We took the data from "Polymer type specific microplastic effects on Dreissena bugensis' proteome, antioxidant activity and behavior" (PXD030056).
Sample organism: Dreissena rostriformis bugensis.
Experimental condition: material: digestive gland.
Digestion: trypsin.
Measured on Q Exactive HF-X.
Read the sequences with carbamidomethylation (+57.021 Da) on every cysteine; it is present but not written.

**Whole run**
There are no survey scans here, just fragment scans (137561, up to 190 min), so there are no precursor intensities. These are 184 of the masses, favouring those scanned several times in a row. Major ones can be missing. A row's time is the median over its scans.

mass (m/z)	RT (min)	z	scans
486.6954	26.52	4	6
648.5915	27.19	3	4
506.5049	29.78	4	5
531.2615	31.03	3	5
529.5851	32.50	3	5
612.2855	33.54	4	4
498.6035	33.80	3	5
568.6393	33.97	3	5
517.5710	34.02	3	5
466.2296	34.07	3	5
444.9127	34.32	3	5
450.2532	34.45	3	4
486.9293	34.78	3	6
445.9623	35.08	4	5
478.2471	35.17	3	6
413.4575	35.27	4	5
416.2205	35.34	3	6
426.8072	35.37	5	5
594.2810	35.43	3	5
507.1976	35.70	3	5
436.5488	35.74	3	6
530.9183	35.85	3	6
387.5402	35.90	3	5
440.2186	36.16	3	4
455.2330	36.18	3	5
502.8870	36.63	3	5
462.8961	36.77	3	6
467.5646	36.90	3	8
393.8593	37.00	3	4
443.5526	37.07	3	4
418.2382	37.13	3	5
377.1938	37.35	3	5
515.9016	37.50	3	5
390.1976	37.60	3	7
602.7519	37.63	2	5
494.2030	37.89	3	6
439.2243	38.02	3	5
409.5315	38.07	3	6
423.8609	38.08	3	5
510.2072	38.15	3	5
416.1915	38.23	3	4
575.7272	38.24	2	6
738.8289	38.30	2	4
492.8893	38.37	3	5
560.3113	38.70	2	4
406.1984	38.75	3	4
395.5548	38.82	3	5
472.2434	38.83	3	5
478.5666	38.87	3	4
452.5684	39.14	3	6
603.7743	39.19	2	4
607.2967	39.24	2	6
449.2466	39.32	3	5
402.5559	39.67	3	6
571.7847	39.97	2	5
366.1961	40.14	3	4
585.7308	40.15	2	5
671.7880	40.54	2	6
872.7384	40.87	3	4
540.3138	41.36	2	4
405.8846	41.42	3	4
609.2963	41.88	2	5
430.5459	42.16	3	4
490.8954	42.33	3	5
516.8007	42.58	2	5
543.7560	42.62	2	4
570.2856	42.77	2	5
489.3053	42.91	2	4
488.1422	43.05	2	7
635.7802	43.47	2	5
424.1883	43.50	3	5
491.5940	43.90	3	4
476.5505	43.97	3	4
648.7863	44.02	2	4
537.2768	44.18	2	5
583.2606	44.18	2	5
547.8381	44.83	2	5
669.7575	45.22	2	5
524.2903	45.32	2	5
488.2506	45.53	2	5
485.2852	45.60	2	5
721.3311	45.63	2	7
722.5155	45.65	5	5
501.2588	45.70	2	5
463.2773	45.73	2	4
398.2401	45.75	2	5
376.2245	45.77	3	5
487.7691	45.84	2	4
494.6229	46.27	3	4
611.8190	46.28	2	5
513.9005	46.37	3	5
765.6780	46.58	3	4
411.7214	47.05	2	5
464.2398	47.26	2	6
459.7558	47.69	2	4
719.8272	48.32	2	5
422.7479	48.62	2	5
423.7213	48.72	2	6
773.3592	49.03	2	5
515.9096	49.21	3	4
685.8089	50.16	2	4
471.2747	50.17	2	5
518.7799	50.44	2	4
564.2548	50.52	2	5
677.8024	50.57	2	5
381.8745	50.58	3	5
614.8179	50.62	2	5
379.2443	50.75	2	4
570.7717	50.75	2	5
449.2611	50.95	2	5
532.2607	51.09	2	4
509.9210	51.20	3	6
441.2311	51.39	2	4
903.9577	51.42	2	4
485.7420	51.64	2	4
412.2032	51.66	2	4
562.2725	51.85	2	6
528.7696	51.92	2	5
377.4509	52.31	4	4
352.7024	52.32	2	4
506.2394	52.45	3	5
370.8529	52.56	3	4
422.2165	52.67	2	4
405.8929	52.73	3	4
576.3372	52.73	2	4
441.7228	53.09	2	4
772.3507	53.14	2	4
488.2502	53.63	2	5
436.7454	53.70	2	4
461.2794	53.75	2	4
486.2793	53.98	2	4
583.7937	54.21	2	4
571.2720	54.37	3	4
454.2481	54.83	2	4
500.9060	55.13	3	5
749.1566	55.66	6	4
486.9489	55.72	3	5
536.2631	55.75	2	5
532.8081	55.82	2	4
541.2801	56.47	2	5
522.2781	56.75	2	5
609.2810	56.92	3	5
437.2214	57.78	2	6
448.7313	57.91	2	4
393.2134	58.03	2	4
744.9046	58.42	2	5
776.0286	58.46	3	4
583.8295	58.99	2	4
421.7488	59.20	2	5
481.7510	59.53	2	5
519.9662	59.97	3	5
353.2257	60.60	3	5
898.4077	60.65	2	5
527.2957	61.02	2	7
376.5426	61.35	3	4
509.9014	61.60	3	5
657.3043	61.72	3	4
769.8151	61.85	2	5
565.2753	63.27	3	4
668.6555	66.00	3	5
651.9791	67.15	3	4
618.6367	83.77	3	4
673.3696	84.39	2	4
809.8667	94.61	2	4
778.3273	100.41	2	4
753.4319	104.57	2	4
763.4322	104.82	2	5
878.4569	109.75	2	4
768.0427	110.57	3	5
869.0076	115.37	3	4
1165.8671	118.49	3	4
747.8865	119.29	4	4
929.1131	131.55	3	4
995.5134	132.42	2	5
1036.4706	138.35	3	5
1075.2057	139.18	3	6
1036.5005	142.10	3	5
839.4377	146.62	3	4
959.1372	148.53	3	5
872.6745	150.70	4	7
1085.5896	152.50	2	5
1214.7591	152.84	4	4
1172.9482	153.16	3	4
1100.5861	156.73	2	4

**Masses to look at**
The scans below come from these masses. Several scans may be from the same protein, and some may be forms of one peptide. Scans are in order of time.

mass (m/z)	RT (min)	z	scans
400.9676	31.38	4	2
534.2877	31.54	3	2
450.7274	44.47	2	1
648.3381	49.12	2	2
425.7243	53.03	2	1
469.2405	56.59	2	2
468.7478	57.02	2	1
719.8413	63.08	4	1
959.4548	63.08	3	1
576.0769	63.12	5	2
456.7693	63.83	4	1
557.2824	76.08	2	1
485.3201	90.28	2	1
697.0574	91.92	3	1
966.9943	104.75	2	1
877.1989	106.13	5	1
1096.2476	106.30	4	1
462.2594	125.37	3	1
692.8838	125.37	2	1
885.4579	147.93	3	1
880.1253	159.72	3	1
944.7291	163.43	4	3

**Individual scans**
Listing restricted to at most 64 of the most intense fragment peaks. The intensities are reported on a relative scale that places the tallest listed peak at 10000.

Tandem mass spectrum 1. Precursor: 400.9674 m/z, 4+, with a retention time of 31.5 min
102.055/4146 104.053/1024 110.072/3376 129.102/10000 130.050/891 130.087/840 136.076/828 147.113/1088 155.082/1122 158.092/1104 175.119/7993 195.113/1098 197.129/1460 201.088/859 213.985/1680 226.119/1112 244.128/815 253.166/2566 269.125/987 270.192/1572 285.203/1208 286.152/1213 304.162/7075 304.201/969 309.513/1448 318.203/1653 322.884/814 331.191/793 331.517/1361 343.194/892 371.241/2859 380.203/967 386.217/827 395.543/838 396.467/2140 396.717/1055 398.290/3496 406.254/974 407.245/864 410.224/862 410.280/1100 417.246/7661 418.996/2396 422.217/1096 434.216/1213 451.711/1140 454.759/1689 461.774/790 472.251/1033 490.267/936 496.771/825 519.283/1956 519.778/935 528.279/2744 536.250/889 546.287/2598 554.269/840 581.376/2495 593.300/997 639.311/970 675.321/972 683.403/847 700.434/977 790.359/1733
Assigned peaks:
- 175.119: y1 +R
- 304.162: y2 +E
- 417.246: y3 +L
- 546.287: y4 +E
- 790.359: y6 +DE
- 270.192: b2 +LR
- 398.290: b3 +K
- 683.403: b6 +PGM
- 406.254: b7^2 +K
- 309.513: b8^3 +D
- 395.543: b10^3 +EE
- 158.092: y1-NH3
- 286.152: y2-H2O
- 528.279: y4-H2O
- 253.166: b2-NH3
- 454.759: b8-H2O^2
- 519.283: b9-H2O^2
- 519.778: b9-NH3^2
- 396.467: parent-H2O^4
- 155.082: internal PG
- 244.128: internal KD
- 285.203: internal RK
- 102.055: imm(E)
- 104.053: imm(M)
- 396.717: parent-H2O^4 13C
Rank 1: LRKPGMKDEELER 0.99

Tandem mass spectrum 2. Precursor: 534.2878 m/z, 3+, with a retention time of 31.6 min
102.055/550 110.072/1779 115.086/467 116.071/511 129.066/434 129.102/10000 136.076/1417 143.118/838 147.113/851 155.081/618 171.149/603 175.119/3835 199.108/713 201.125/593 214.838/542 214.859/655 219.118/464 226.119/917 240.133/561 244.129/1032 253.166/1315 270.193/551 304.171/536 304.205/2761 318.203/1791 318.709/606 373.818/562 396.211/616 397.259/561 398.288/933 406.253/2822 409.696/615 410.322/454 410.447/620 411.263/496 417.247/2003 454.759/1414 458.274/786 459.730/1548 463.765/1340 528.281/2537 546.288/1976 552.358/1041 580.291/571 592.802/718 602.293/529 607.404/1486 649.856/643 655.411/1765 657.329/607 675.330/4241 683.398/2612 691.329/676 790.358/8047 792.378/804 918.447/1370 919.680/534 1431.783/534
Same neutral mass as scan 1, at another charge and at about the same time. Shared peaks include scan 1's b2, b3, b6, b7^2, y1, y3, y4 and y6.
Assigned peaks:
- 175.119: y1 +R
- 417.247: y3 +LE
- 546.288: y4 +E
- 675.330: y5 +E
- 790.358: y6 +D
- 918.447: y7 +K
- 459.730: y7^2
- 602.293: y10^2 +PGM
- 270.193: b2 +LR
- 398.288: b3 +K
- 552.358: b5 +PG
- 683.398: b6 +M
- 406.253: b7^2 +K
- 463.765: b8^2 +D
- 528.281: b9^2 +E
- 592.802: b10^2 +E
- 657.329: y5-H2O
- 253.166: b2-NH3
- 454.759: b8-H2O^2
- 655.411: a6
- 155.081: internal PG
- 244.129: internal KD
- 102.055: imm(E)
Rank 1: LRKPGMKDEELER 0.99

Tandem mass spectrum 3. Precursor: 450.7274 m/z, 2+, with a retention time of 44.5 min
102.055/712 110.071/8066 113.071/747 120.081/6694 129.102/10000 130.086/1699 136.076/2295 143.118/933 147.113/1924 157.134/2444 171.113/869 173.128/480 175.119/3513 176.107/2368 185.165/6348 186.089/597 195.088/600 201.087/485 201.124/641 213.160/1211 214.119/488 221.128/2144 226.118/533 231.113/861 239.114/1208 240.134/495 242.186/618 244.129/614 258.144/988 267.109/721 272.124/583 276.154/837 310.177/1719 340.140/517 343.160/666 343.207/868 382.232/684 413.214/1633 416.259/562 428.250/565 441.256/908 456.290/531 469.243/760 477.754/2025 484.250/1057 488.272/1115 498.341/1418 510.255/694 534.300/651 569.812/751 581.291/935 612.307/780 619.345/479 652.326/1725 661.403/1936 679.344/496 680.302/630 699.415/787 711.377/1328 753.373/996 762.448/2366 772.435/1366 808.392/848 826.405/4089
Assigned peaks:
- 147.113: y1 +K
- 310.177: y2 +Y
- 510.255: y4 +AE
- 581.291: y5 +A
- 652.326: y6 +A
- 753.373: y7 +T
- 129.102: y1-H2O
- 130.086: y1-NH3
- 231.113: b2-H2O
- 221.128: a2
- 214.119: internal AAA
- 226.118: internal TAA-H2O
- 244.129: internal TAA
- 272.124: internal AAE
- 343.160: internal AAAE
- 102.055: imm(E)
- 120.081: imm(F)
- 136.076: imm(Y)
Rank 1: FTAAAEYK 0.95

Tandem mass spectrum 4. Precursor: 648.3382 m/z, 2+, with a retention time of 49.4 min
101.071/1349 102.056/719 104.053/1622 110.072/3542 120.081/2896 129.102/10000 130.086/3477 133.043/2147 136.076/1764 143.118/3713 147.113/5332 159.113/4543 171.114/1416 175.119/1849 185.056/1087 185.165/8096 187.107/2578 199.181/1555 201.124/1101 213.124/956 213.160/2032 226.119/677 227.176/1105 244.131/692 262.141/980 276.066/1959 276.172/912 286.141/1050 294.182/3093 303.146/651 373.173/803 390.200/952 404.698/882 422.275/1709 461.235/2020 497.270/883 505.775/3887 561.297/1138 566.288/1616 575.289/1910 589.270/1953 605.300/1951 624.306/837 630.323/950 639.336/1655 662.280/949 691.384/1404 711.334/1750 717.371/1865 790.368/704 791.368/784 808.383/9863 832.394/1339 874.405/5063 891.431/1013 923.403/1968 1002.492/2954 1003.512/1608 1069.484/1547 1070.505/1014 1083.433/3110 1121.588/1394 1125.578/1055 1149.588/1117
Assigned peaks:
- 147.113: y1 +K
- 294.182: y2 +F
- 422.275: y3 +K
- 691.384: y6 +PGD
- 505.775: y8^2 +YR
- 1125.578: y9 +D
- 171.114: b2 +GL
- 286.141: b3 +D
- 605.300: b5 +YR
- 874.405: b8 +PGD
- 1002.492: b9 +K
- 1149.588: b10 +F
- 575.289: b10^2
- 129.102: y1-H2O
- 130.086: y1-NH3
- 276.172: y2-H2O
- 497.270: y8-NH3^2
- 566.288: b10-H2O^2
- 143.118: a2
- 639.336: parent-H2O^2
- 120.081: imm(F)
- 136.076: imm(Y)
Rank 1: GLDYRPGDKFK 0.99

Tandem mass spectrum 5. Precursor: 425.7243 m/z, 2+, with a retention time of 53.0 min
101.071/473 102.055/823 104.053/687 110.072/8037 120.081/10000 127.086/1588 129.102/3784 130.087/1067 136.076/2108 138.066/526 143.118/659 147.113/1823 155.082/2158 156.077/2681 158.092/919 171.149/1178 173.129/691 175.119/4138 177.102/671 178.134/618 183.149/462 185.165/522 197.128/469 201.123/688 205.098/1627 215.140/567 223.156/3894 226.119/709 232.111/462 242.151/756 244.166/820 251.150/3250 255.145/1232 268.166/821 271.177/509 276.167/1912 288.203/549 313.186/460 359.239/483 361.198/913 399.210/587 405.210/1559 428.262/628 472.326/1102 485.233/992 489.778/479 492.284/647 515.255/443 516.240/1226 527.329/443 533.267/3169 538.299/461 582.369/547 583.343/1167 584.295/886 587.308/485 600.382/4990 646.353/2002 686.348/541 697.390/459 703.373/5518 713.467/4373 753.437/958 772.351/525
Assigned peaks:
- 175.119: y1 +R
- 276.167: y2 +T
- 405.210: y3 +E
- 533.267: y4 +Q
- 646.353: y5 +L
- 703.373: y6 +G
- 205.098: b2 +FG
- 158.092: y1-NH3
- 515.255: y4-H2O
- 516.240: y4-NH3
- 686.348: y6-NH3
- 177.102: a2
- 101.071: imm(Q)
- 102.055: imm(E)
- 120.081: imm(F)
Rank 1: FGLQETR 0.99

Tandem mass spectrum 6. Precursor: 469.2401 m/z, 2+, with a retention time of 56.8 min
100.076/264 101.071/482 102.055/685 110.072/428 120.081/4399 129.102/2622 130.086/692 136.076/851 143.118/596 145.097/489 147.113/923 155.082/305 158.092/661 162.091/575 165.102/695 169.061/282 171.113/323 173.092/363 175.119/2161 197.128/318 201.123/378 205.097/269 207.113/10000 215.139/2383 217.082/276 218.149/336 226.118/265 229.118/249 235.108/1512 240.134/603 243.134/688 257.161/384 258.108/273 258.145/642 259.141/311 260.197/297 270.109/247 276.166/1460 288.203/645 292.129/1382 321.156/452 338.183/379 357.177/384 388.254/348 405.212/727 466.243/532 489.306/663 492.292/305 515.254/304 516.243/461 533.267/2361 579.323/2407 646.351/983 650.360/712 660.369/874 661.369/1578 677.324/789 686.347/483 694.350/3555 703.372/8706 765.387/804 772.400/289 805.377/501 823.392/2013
Relative to scan 5, the neutral mass is about 87.03 Da heavier. Shared peaks include scan 5's y1, y2, y5 and y6. Moved by the same mass: that scan's b2 to 292.129 (b3 here).
Assigned peaks:
- 175.119: y1 +R
- 276.166: y2 +T
- 646.351: y5 +LQE
- 703.372: y6 +G
- 235.108: b2 +SF
- 292.129: b3 +G
- 405.212: b4 +L
- 533.267: b5 +Q
- 158.092: y1-NH3
- 259.141: y2-NH3
- 515.254: y4-H2O
- 686.347: y6-NH3
- 516.243: b5-NH3
- 207.113: a2
- 143.118: internal GL-CO
- 171.113: internal GL
- 205.097: internal FG
- 258.108: internal QE
- 101.071: imm(Q)
- 102.055: imm(E)
- 120.081: imm(F)
Rank 1: SFGLQETR 0.99

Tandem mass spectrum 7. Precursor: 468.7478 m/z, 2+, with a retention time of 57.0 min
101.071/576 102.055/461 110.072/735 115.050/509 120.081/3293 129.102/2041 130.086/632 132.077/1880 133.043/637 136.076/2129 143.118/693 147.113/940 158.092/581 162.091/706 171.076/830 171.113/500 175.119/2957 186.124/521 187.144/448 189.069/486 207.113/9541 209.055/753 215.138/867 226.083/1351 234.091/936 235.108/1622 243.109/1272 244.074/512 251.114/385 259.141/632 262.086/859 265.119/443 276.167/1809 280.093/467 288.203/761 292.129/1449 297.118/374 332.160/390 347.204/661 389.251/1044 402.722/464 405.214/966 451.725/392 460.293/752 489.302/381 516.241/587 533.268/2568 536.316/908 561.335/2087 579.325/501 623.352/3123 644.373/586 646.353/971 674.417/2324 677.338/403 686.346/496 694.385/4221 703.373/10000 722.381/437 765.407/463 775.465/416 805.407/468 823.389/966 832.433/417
Assigned peaks:
- 175.119: y1 +R
- 288.203: y2 +L
- 389.251: y3 +T
- 536.316: y4 +F
- 623.352: y5 +S
- 694.385: y6 +A
- 243.109: b2 +NQ
- 158.092: y1-NH3
- 402.722: y7-H2O^2
- 226.083: b2-NH3
- 297.118: b3-NH3
- 101.071: imm(Q)
- 120.081: imm(F)
Rank 1: NQASFTLR 0.99

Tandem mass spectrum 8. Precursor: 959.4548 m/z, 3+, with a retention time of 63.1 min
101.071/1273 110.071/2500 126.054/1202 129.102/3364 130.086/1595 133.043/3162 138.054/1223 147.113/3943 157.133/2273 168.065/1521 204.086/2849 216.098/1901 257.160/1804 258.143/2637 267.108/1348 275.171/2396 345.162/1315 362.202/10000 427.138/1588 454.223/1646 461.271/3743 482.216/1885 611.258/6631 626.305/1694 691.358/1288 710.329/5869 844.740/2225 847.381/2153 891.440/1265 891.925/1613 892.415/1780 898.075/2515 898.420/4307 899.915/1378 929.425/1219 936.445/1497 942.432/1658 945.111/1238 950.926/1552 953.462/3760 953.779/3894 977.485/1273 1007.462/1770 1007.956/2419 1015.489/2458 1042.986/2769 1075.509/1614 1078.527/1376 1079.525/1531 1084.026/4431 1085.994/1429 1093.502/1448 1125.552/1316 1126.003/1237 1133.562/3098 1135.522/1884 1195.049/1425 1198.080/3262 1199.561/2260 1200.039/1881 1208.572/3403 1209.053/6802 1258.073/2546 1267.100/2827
Assigned peaks:
- 147.113: y1 +K
- 275.171: y2 +Q
- 362.202: y3 +S
- 461.271: y4 +V
- 691.358: y6 +TE
- 977.485: y10
- 1078.527: y11 +T
- 891.440: y17^2
- 1015.489: y19^2 +TF
- 1084.026: y20^2 +H
- 1133.562: y21^2 +V
- 1198.080: y22^2 +E
- 844.740: y23^3 +H
- 345.162: b3 +ALC
- 482.216: b4 +H
- 611.258: b5 +E
- 710.329: b6 +V
- 847.381: b7 +H
- 626.305: b10^2 +TFR
- 899.915: b15^2
- 1007.462: b18^2 +TGG
- 1042.986: b19^2 +A
- 1093.502: b20^2 +T
- 1208.572: b22^2 +TE
- 1258.073: b23^2 +V
- 129.102: y1-H2O
- 130.086: y1-NH3
- 257.160: y2-H2O
- 258.143: y2-NH3
- 1075.509: y20-NH3^2
- 1135.522: b21-NH3^2
- 1199.561: b22-H2O^2
- 1200.039: b22-NH3^2
- 157.133: a2
- 454.223: a4
- 953.462: parent-H2O^3
- 953.779: parent-NH3^3
- 216.098: internal SQ
- 267.108: internal HE
- 427.138: internal CHE
- 101.071: imm(Q)
- 110.071: imm(H)
- 133.043: imm(C(cam))
- 1007.956: b18^2 13C
- 1079.525: y11 13C
Rank 1: ALCHEVHTFRPFSSETGGATTEVSQK 0.99

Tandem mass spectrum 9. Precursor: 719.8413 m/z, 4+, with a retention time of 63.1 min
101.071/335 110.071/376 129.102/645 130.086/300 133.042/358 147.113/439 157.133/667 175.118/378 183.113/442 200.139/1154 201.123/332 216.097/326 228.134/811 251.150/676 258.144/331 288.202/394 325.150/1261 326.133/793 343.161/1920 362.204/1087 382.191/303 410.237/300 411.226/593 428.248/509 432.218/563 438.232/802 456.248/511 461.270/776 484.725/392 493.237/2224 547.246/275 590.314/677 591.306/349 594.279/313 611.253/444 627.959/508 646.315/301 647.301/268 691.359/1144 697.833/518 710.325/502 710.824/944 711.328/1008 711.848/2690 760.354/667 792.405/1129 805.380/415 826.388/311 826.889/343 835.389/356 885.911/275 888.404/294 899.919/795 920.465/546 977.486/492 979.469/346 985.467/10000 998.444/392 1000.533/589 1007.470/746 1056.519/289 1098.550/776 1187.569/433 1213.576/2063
The same neutral mass as scan 8, at another charge and at about the same time. Shared peaks include that scan's b6, b15^2, b18^2, y1, y3, y4, y6 and y10.
Assigned peaks:
- 147.113: y1 +K
- 362.204: y3 +SQ
- 461.270: y4 +V
- 590.314: y5 +E
- 691.359: y6 +T
- 792.405: y7 +T
- 920.465: y9 +GA
- 977.486: y10 +G
- 611.253: b5
- 710.325: b6 +V
- 835.389: b14^2
- 899.919: b15^2 +E
- 1007.470: b18^2 +TGG
- 129.102: y1-H2O
- 130.086: y1-NH3
- 258.144: y2-NH3
- 826.388: b14-H2O^2
- 826.889: b14-NH3^2
- 998.444: b18-H2O^2
- 157.133: a2
- 216.097: internal TGG
- 101.071: imm(Q)
- 110.071: imm(H)
- 133.042: imm(C(cam))
Rank 1: ALCHEVHTFRPFSSETGGATTEVSQK 0.90

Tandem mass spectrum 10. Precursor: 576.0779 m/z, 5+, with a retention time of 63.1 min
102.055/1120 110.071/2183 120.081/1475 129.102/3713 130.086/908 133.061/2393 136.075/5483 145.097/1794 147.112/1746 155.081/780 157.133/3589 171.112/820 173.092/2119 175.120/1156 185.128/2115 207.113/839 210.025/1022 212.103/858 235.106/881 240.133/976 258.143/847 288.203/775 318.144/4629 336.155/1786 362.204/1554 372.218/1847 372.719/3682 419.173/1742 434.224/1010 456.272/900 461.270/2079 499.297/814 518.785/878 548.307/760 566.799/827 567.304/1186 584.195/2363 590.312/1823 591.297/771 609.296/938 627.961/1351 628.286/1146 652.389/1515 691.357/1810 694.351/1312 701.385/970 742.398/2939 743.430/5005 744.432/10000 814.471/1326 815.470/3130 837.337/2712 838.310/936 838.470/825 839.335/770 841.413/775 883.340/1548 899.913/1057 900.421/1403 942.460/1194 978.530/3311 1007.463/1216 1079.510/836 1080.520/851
The same neutral mass as scan 8, at another charge and at about the same time. Shared peaks include that scan's b15^2, b18^2, y1, y3, y4 and y6.
Assigned peaks:
- 147.112: y1 +K
- 362.204: y3 +SQ
- 461.270: y4 +V
- 590.312: y5 +E
- 691.357: y6 +T
- 185.128: b2 +AL
- 899.913: b15^2
- 1007.463: b18^2 +TGG
- 129.102: y1-H2O
- 130.086: y1-NH3
- 258.143: y2-NH3
- 173.092: y3-NH3^2
- 157.133: a2
- 102.055: imm(E)
- 110.071: imm(H)
- 120.081: imm(F)
- 900.421: b15^2 13C
Rank 1: ALCHEVHTFRPFSSETGGATTEVSQK 0.90

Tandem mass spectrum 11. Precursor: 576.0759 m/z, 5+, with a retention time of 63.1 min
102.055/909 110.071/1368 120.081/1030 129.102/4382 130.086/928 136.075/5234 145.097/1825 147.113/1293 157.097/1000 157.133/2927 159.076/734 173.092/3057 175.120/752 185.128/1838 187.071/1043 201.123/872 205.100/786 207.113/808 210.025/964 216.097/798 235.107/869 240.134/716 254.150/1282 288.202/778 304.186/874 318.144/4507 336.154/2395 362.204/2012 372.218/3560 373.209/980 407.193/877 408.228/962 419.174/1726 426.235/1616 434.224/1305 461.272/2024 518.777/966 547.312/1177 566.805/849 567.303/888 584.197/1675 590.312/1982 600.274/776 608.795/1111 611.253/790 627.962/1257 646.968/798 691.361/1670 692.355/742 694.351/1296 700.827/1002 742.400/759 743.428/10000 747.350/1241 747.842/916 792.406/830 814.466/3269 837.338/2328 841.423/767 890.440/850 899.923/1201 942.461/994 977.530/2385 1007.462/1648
Same neutral mass as scan 8, at another charge and at about the same time. Recurring here: scan 8's b5, b15^2, b18^2, y1, y3, y4 and y6.
Assigned peaks:
- 147.113: y1 +K
- 362.204: y3 +SQ
- 461.272: y4 +V
- 590.312: y5 +E
- 691.361: y6 +T
- 792.406: y7 +T
- 185.128: b2 +AL
- 611.253: b5 +CHE
- 899.923: b15^2
- 600.274: b15^3
- 1007.462: b18^2 +TGG
- 129.102: y1-H2O
- 130.086: y1-NH3
- 173.092: y3-NH3^2
- 157.133: a2
- 216.097: internal TGG
- 102.055: imm(E)
- 110.071: imm(H)
- 120.081: imm(F)
Rank 1: ALCHEVHTFRPFSSETGGATTEVSQK 0.90

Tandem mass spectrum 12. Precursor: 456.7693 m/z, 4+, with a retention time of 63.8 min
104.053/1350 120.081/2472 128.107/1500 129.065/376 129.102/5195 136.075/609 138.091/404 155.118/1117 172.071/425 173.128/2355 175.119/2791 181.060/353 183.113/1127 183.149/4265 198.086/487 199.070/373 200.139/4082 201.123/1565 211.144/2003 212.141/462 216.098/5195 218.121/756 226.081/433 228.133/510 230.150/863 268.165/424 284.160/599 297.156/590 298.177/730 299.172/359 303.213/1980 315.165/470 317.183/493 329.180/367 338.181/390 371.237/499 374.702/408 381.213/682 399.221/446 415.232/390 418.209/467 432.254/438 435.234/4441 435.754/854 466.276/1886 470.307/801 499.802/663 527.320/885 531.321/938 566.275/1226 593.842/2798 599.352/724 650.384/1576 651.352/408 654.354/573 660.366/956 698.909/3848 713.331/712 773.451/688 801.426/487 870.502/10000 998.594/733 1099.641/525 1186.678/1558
Assigned peaks:
- 175.119: y1 +R
- 303.213: y2 +K
- 432.254: y3 +E
- 531.321: y4 +V
- 660.366: y5 +E
- 773.451: y6 +I
- 870.502: y7 +P
- 435.754: y7^2
- 998.594: y8 +K
- 499.802: y8^2
- 1099.641: y9 +T
- 1186.678: y10 +S
- 593.842: y10^2
- 650.384: y11^2 +I
- 698.909: y12^2 +P
- 466.276: y12^3
- 201.123: b2 +VT
- 315.165: b3 +N
- 415.232: y3-NH3
- 183.113: b2-H2O
- 297.156: b3-H2O
- 173.128: a2
- 183.149: internal IP-CO
- 198.086: internal TN-H2O
- 200.139: internal NI-CO
- 211.144: internal IP
- 212.141: internal TK-H2O
- 216.098: internal TN
- 228.133: internal NI
- 230.150: internal TK
- 298.177: internal PIS
- 299.172: internal STK-H2O
- 317.183: internal STK
- 329.180: internal TNI
- 399.221: internal PIST
- 527.320: internal PISTK
Rank 1: VTNIPISTKPIEVEKR 0.99

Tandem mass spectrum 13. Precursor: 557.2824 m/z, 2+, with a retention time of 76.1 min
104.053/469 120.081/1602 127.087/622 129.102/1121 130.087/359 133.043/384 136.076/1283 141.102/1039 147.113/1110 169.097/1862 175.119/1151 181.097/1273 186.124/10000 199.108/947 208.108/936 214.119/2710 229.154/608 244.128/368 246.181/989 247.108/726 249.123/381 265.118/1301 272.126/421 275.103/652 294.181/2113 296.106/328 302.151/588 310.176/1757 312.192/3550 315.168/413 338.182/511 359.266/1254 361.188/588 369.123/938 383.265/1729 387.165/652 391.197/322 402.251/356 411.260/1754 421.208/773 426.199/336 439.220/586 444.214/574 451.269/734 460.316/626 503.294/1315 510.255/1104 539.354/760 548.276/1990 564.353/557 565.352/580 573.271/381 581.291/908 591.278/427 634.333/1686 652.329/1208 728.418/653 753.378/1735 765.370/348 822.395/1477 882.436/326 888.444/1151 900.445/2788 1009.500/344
Compared with scan 3, the neutral mass is about 213.11 Da heavier. Shared peaks include that scan's y1, y2, y4, y5, y6 and y7.
Assigned peaks:
- 147.113: y1 +K
- 310.176: y2 +Y
- 439.220: y3 +E
- 510.255: y4 +A
- 581.291: y5 +A
- 652.329: y6 +A
- 753.378: y7 +T
- 900.445: y8 +F
- 214.119: b2 +NV
- 361.188: b3 +F
- 129.102: y1-H2O
- 130.087: y1-NH3
- 421.208: y3-H2O
- 882.436: y8-H2O
- 186.124: a2
- 548.276: parent-H2O^2
- 244.128: internal TAA
- 249.123: internal FT
- 272.126: internal AAE
- 315.168: internal TAAA
- 391.197: internal FTAA
- 120.081: imm(F)
- 136.076: imm(Y)
Rank 1: NVFTAAAEYK 0.99

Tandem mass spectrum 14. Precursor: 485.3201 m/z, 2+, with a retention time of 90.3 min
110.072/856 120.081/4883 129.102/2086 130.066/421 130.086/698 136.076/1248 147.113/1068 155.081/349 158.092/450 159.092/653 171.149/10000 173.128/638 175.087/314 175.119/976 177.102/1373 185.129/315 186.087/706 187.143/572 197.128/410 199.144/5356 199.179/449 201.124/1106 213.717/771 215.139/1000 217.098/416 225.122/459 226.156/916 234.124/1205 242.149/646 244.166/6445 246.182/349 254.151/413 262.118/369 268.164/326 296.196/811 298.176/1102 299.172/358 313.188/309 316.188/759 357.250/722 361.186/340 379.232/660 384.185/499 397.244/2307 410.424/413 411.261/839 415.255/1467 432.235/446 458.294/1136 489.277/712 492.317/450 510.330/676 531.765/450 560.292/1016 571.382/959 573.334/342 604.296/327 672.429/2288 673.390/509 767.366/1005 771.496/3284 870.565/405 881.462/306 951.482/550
Assigned peaks:
- 147.113: y1 +K
- 244.166: y2 +P
- 357.250: y3 +L
- 458.294: y4 +T
- 571.382: y5 +I
- 672.429: y6 +T
- 771.496: y7 +V
- 870.565: y8 +V
- 199.144: b2 +VV
- 129.102: y1-H2O
- 130.086: y1-NH3
- 226.156: y2-H2O
- 171.149: a2
- 173.128: internal VT-CO
- 187.143: internal TI-CO
- 197.128: internal TI-H2O
- 201.124: internal VT
- 215.139: internal TI
- 298.176: internal TIT-H2O
- 316.188: internal TIT
- 415.255: internal VTIT
Rank 1: VVVTITLPK 0.99

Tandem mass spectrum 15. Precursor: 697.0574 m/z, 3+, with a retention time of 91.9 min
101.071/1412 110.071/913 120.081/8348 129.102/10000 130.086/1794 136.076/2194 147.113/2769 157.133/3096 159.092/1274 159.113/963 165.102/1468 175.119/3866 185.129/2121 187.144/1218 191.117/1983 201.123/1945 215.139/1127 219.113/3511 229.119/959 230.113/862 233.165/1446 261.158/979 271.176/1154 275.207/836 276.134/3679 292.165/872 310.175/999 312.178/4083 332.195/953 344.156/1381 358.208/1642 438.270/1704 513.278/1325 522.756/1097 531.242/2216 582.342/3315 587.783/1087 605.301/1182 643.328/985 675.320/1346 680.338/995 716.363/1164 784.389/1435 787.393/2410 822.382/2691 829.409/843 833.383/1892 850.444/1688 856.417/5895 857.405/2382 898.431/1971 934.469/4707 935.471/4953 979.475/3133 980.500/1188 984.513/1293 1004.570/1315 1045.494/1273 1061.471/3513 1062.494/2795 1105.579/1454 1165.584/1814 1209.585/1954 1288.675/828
Assigned peaks:
- 147.113: y1 +K
- 310.175: y2 +Y
- 856.417: y7
- 984.513: y8 +K
- 1004.570: b10
- 129.102: y1-H2O
- 130.086: y1-NH3
- 292.165: y2-H2O
- 120.081: imm(F)
- 136.076: imm(Y)
Rank 1: KGTISITVGFVKPSNFTYK with an M+2 precursor 0.90

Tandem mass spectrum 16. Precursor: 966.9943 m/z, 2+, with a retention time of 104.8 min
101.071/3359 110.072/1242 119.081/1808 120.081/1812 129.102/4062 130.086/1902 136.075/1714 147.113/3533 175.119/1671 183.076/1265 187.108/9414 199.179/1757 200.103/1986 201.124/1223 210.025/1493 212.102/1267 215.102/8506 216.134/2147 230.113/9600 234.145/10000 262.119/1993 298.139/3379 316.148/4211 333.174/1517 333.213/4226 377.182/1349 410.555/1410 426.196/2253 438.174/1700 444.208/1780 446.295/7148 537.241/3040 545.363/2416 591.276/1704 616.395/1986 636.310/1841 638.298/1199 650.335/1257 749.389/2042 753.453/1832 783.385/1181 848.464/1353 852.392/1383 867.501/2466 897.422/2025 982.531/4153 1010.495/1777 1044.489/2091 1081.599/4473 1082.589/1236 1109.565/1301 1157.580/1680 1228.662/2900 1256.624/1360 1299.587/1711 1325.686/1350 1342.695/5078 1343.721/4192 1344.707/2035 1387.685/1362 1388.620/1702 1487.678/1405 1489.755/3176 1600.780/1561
Assigned peaks:
- 147.113: y1 +K
- 234.145: y2 +S
- 333.213: y3 +V
- 446.295: y4 +L
- 545.363: y5 +V
- 616.395: y6 +A
- 753.453: y7 +H
- 867.501: y8 +N
- 982.531: y9 +D
- 1081.599: y10 +V
- 1228.662: y11 +F
- 1342.695: y12 +N
- 1489.755: y13 +F
- 215.102: b2 +DV
- 316.148: b3 +T
- 444.208: b4 +Q
- 591.276: b5 +F
- 852.392: b7 +NF
- 1388.620: b12
- 1487.678: b13 +V
- 1600.780: b14 +L
- 129.102: y1-H2O
- 130.086: y1-NH3
- 216.134: y2-H2O
- 1325.686: y12-NH3
- 298.139: b3-H2O
- 426.196: b4-H2O
- 1299.587: b11-H2O
- 187.108: a2
- 201.124: internal VT
- 212.102: internal TQ-H2O
- 230.113: internal TQ
- 262.119: internal FN
- 377.182: internal TQF
- 438.174: internal DNHA
- 537.241: internal QFNF
- 101.071: imm(Q)
- 110.072: imm(H)
- 120.081: imm(F)
Rank 1: DVTQFNFVDNHAVLVSK 0.99

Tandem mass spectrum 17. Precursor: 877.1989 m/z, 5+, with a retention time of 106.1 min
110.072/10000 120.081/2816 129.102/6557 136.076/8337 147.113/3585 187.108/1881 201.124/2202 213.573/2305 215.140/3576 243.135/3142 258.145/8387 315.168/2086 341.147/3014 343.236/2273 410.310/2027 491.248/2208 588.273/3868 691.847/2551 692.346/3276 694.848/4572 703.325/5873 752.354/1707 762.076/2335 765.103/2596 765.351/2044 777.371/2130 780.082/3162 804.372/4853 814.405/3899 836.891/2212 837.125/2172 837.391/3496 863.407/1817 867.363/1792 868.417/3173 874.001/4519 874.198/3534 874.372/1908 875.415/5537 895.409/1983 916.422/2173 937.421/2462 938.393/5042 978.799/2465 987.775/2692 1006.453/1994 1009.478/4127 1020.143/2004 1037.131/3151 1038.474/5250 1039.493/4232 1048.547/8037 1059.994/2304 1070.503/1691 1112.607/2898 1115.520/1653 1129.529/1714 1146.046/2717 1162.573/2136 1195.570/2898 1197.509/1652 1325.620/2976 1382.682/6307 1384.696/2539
Assigned peaks: none made
Rank 1: unknown

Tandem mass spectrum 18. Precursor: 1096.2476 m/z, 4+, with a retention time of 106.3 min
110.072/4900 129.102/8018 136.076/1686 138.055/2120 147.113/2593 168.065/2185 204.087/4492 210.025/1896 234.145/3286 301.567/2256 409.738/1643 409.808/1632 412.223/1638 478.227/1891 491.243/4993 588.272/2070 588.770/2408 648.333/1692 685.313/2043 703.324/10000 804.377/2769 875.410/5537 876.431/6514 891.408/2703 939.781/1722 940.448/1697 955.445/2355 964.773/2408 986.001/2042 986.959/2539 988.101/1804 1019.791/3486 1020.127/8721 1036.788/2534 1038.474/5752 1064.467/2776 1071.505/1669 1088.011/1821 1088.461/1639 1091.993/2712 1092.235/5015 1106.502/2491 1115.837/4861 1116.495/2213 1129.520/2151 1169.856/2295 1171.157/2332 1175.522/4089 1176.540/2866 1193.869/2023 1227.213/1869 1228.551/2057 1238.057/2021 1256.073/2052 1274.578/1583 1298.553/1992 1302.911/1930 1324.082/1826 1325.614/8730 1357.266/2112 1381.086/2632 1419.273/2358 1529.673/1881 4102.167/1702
Assigned peaks: none made
Rank 1: no peptide assigned

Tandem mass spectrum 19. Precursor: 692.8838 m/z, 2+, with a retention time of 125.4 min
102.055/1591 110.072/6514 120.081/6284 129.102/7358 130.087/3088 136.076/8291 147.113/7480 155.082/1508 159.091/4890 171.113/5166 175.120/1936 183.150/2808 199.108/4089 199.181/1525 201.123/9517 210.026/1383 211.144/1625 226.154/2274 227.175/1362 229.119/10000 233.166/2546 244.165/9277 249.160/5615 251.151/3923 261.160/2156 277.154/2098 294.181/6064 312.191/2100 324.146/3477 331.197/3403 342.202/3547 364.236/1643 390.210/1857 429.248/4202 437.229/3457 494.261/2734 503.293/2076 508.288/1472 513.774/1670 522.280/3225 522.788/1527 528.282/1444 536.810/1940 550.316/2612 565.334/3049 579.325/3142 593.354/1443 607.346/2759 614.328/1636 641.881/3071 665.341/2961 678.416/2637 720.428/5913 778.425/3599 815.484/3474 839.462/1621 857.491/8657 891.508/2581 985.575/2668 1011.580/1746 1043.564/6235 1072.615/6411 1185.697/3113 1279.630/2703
Assigned peaks:
- 147.113: y1 +K
- 244.165: y2 +P
- 331.197: y3 +S
- 494.261: y4 +Y
- 607.346: y5 +I
- 720.428: y6 +L
- 857.491: y7 +H
- 429.248: y7^2
- 1043.564: y8 +W
- 229.119: b2 +DL
- 342.202: b3 +I
- 528.282: b4 +W
- 665.341: b5 +H
- 778.425: b6 +L
- 891.508: b7 +I
- 129.102: y1-H2O
- 130.087: y1-NH3
- 226.154: y2-H2O
- 513.774: y8-NH3^2
- 201.123: a2
- 199.181: internal LI-CO
- 227.175: internal LI
- 249.160: internal IY-CO
- 251.151: internal HL
- 277.154: internal IY
- 324.146: internal WH
- 364.236: internal HLI
- 437.229: internal IWH
- 550.316: internal LIWH
- 110.072: imm(H)
- 136.076: imm(Y)
- 159.091: imm(W)
Rank 1: DLIWHLIYSPK 0.99

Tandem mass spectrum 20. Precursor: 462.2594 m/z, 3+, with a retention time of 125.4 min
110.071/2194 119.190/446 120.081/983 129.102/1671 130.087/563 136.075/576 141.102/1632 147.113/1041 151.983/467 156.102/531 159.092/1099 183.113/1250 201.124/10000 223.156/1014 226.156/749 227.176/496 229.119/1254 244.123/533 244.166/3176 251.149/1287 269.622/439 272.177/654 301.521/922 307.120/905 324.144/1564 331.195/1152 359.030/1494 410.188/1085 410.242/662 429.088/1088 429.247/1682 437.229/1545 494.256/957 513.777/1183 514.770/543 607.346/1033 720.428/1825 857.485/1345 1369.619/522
The same neutral mass as scan 19, in a different charge state and at about the same time. Recurring here: scan 19's y1, y2, y3, y4, y5, y6, y7 and y7^2.
Assigned peaks:
- 147.113: y1 +K
- 244.166: y2 +P
- 331.195: y3 +S
- 494.256: y4 +Y
- 607.346: y5 +I
- 720.428: y6 +L
- 857.485: y7 +H
- 429.247: y7^2
- 229.119: b2 +DL
- 129.102: y1-H2O
- 130.087: y1-NH3
- 226.156: y2-H2O
- 513.777: y8-NH3^2
- 201.124: a2
- 223.156: internal HL-CO
- 227.176: internal LI
- 251.149: internal HL
- 324.144: internal WH
- 437.229: internal IWH
- 110.071: imm(H)
- 136.075: imm(Y)
- 159.092: imm(W)
Rank 1: DLIWHLIYSPK 0.99

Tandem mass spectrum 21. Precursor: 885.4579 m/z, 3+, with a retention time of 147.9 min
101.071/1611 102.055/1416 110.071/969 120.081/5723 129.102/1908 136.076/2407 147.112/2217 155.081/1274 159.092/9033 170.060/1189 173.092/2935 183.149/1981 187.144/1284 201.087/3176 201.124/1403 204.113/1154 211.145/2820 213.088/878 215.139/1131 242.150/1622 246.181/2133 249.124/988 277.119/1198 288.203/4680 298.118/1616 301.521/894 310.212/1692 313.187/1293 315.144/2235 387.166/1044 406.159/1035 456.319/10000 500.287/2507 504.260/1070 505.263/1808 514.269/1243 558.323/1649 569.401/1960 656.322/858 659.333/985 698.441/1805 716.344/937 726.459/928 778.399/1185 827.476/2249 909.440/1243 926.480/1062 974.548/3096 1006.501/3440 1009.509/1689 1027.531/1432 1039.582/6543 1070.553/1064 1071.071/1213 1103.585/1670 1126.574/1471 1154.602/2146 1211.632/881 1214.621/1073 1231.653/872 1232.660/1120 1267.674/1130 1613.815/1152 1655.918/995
Assigned peaks:
- 147.112: y1 +K
- 246.181: y2 +V
- 456.319: y4 +PL
- 569.401: y5 +L
- 698.441: y6 +E
- 827.476: y7 +E
- 974.548: y8 +F
- 1103.585: y9 +E
- 1231.653: y10 +Q
- 1655.918: y14
- 1070.553: y18^2
- 201.087: b2 +AE
- 387.166: b3 +W
- 129.102: y1-H2O
- 1214.621: y10-NH3
- 173.092: a2
- 183.149: internal PL-CO
- 187.144: internal LT-CO
- 201.124: internal LS
- 211.145: internal PL
- 215.139: internal LT
- 242.150: internal LQ
- 249.124: internal EF-CO
- 277.119: internal EF
- 310.212: internal PLV
- 315.144: internal WQ
- 406.159: internal EFE
- 101.071: imm(Q)
- 102.055: imm(E)
- 110.071: imm(H)
- 120.081: imm(F)
- 159.092: imm(W)
- 1232.660: y10 13C
Rank 1: AEWQM[Oxidation]LSHPLTLQEFEELPLVK 0.99

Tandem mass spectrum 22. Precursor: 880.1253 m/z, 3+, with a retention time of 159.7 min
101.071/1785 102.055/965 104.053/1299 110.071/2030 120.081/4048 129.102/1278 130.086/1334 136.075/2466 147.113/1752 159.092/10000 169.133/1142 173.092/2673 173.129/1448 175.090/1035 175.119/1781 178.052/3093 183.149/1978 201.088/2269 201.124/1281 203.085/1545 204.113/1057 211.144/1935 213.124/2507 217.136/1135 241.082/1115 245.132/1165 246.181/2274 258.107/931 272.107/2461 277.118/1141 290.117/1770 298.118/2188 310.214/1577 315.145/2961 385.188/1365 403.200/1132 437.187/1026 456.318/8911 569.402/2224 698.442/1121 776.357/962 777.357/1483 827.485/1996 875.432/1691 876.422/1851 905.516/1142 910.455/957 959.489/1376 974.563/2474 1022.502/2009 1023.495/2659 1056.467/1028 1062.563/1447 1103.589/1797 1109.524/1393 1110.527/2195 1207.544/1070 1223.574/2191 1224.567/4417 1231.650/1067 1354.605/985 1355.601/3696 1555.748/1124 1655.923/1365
Relative to scan 21, this peptide measures about 16.00 Da lighter. The peaks in common include that scan's y4, y5, y6, y7, y8, y9, y10 and y14. Shifted by that mass, divided by the ion's charge: scan 21's y18^2 to 1062.563.
Assigned peaks:
- 147.113: y1 +K
- 246.181: y2 +V
- 456.318: y4 +PL
- 569.402: y5 +L
- 698.442: y6 +E
- 827.485: y7 +E
- 974.563: y8 +F
- 1103.589: y9 +E
- 1231.650: y10 +Q
- 1655.923: y14
- 1062.563: y18^2
- 201.088: b2 +AE
- 129.102: y1-H2O
- 130.086: y1-NH3
- 173.092: a2
- 310.214: internal PLV
- 101.071: imm(Q)
- 102.055: imm(E)
- 104.053: imm(M)
- 110.071: imm(H)
- 120.081: imm(F)
- 159.092: imm(W)
Rank 1: AEWQMLSHPLTLQEFEELPLVK 0.99

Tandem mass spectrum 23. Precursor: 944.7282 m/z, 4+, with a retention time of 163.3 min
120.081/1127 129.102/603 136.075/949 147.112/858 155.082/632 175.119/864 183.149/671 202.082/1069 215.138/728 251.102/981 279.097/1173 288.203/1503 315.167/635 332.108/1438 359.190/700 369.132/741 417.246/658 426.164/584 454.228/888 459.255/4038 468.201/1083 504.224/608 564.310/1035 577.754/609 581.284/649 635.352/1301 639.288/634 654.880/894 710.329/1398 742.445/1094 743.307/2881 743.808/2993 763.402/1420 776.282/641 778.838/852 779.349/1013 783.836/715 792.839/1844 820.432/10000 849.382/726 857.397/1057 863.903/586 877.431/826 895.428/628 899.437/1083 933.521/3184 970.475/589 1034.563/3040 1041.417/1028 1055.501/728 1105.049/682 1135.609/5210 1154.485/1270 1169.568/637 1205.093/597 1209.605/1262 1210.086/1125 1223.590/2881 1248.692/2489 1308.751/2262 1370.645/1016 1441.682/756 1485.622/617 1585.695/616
Assigned peaks:
- 147.112: y1 +K
- 459.255: y4 +PSQ
- 742.445: y7 +GLI
- 1308.751: y12
- 654.880: y12^2
- 129.102: y1-H2O
- 454.228: b5-H2O
Rank 1: VVADSAASDAVPLPNCSDSNWGPGVPLDQLGLIPSQK with an M+1 precursor 0.50; VVADSAASDAVPLPNCSDSN[Deamidated]WGPGVPLDQLGLIPSQK 0.05; none of these 0.45
A deamidated peptide is hard to tell from a heavier isotope of the unmodified one.

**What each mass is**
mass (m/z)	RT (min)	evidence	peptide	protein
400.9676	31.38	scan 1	LRKPGMKDEELER	Transglutaminase-like domain-containing protein (A0A9D4EVQ6)
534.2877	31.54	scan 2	LRKPGMKDEELER	Transglutaminase-like domain-containing protein (A0A9D4EVQ6)
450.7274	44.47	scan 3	FTAAAEYK	Transglutaminase-like domain-containing protein (A0A9D4EVQ6)
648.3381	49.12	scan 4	GLDYRPGDKFK	Transglutaminase-like domain-containing protein (A0A9D4EVQ6)
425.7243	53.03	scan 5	FGLQETR	Transglutaminase-like domain-containing protein (A0A9D4EVQ6)
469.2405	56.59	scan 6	SFGLQETR	Transglutaminase-like domain-containing protein (A0A9D4EVQ6)
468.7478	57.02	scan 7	NQASFTLR	Transglutaminase-like domain-containing protein (A0A9D4EVQ6)
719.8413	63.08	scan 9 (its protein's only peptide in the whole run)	ALCHEVHTFRPFSSETGGATTEVSQK	Uncharacterized protein (A0A9D4H8V6) (rests on one peptide)
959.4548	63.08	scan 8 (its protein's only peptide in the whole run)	ALCHEVHTFRPFSSETGGATTEVSQK	Uncharacterized protein (A0A9D4H8V6) (rests on one peptide)
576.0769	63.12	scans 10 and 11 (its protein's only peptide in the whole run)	ALCHEVHTFRPFSSETGGATTEVSQK	Uncharacterized protein (A0A9D4H8V6) (rests on one peptide)
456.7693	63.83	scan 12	VTNIPISTKPIEVEKR	Transglutaminase-like domain-containing protein (A0A9D4EVQ6)
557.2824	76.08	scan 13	NVFTAAAEYK	Transglutaminase-like domain-containing protein (A0A9D4EVQ6)
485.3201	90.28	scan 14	VVVTITLPK	Transglutaminase-like domain-containing protein (A0A9D4EVQ6)
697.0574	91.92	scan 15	KGTISITVGFVKPSNFTYK with an M+2 precursor	Transglutaminase-like domain-containing protein (A0A9D4EVQ6)
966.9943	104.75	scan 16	DVTQFNFVDNHAVLVSK	Transglutaminase-like domain-containing protein (A0A9D4EVQ6)
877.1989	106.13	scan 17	unassigned	-
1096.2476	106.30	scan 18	unassigned	-
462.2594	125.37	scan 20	DLIWHLIYSPK	Transglutaminase-like domain-containing protein (A0A9D4EVQ6)
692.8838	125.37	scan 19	DLIWHLIYSPK	Transglutaminase-like domain-containing protein (A0A9D4EVQ6)
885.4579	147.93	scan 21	AEWQM[Oxidation]LSHPLTLQEFEELPLVK	Transglutaminase-like domain-containing protein (A0A9D4EVQ6)
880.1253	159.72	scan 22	AEWQMLSHPLTLQEFEELPLVK	Transglutaminase-like domain-containing protein (A0A9D4EVQ6)
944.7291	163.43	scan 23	VVADSAASDAVPLPNCSDSNWGPGVPLDQLGLIPSQK with an M+1 precursor (uncertain)	Transglutaminase-like domain-containing protein (A0A9D4EVQ6), if the peptide is right

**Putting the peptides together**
- Scans 1, 2, 3, 4, 5, 6, 7, 12, 13, 14, 15, 16, 19, 20, 21 and 22: 13 peptides of Transglutaminase-like domain-containing protein (DPMN_165243, A0A9D4EVQ6, Dreissena polymorpha). These scans cover residues 34-50, 58-68, 139-149, 213-234, 256-274, 292-299, 301-308, 332-341, 405-417, 428-436 and 580-595 of its 1299 residues. Scan 23 may belong here too.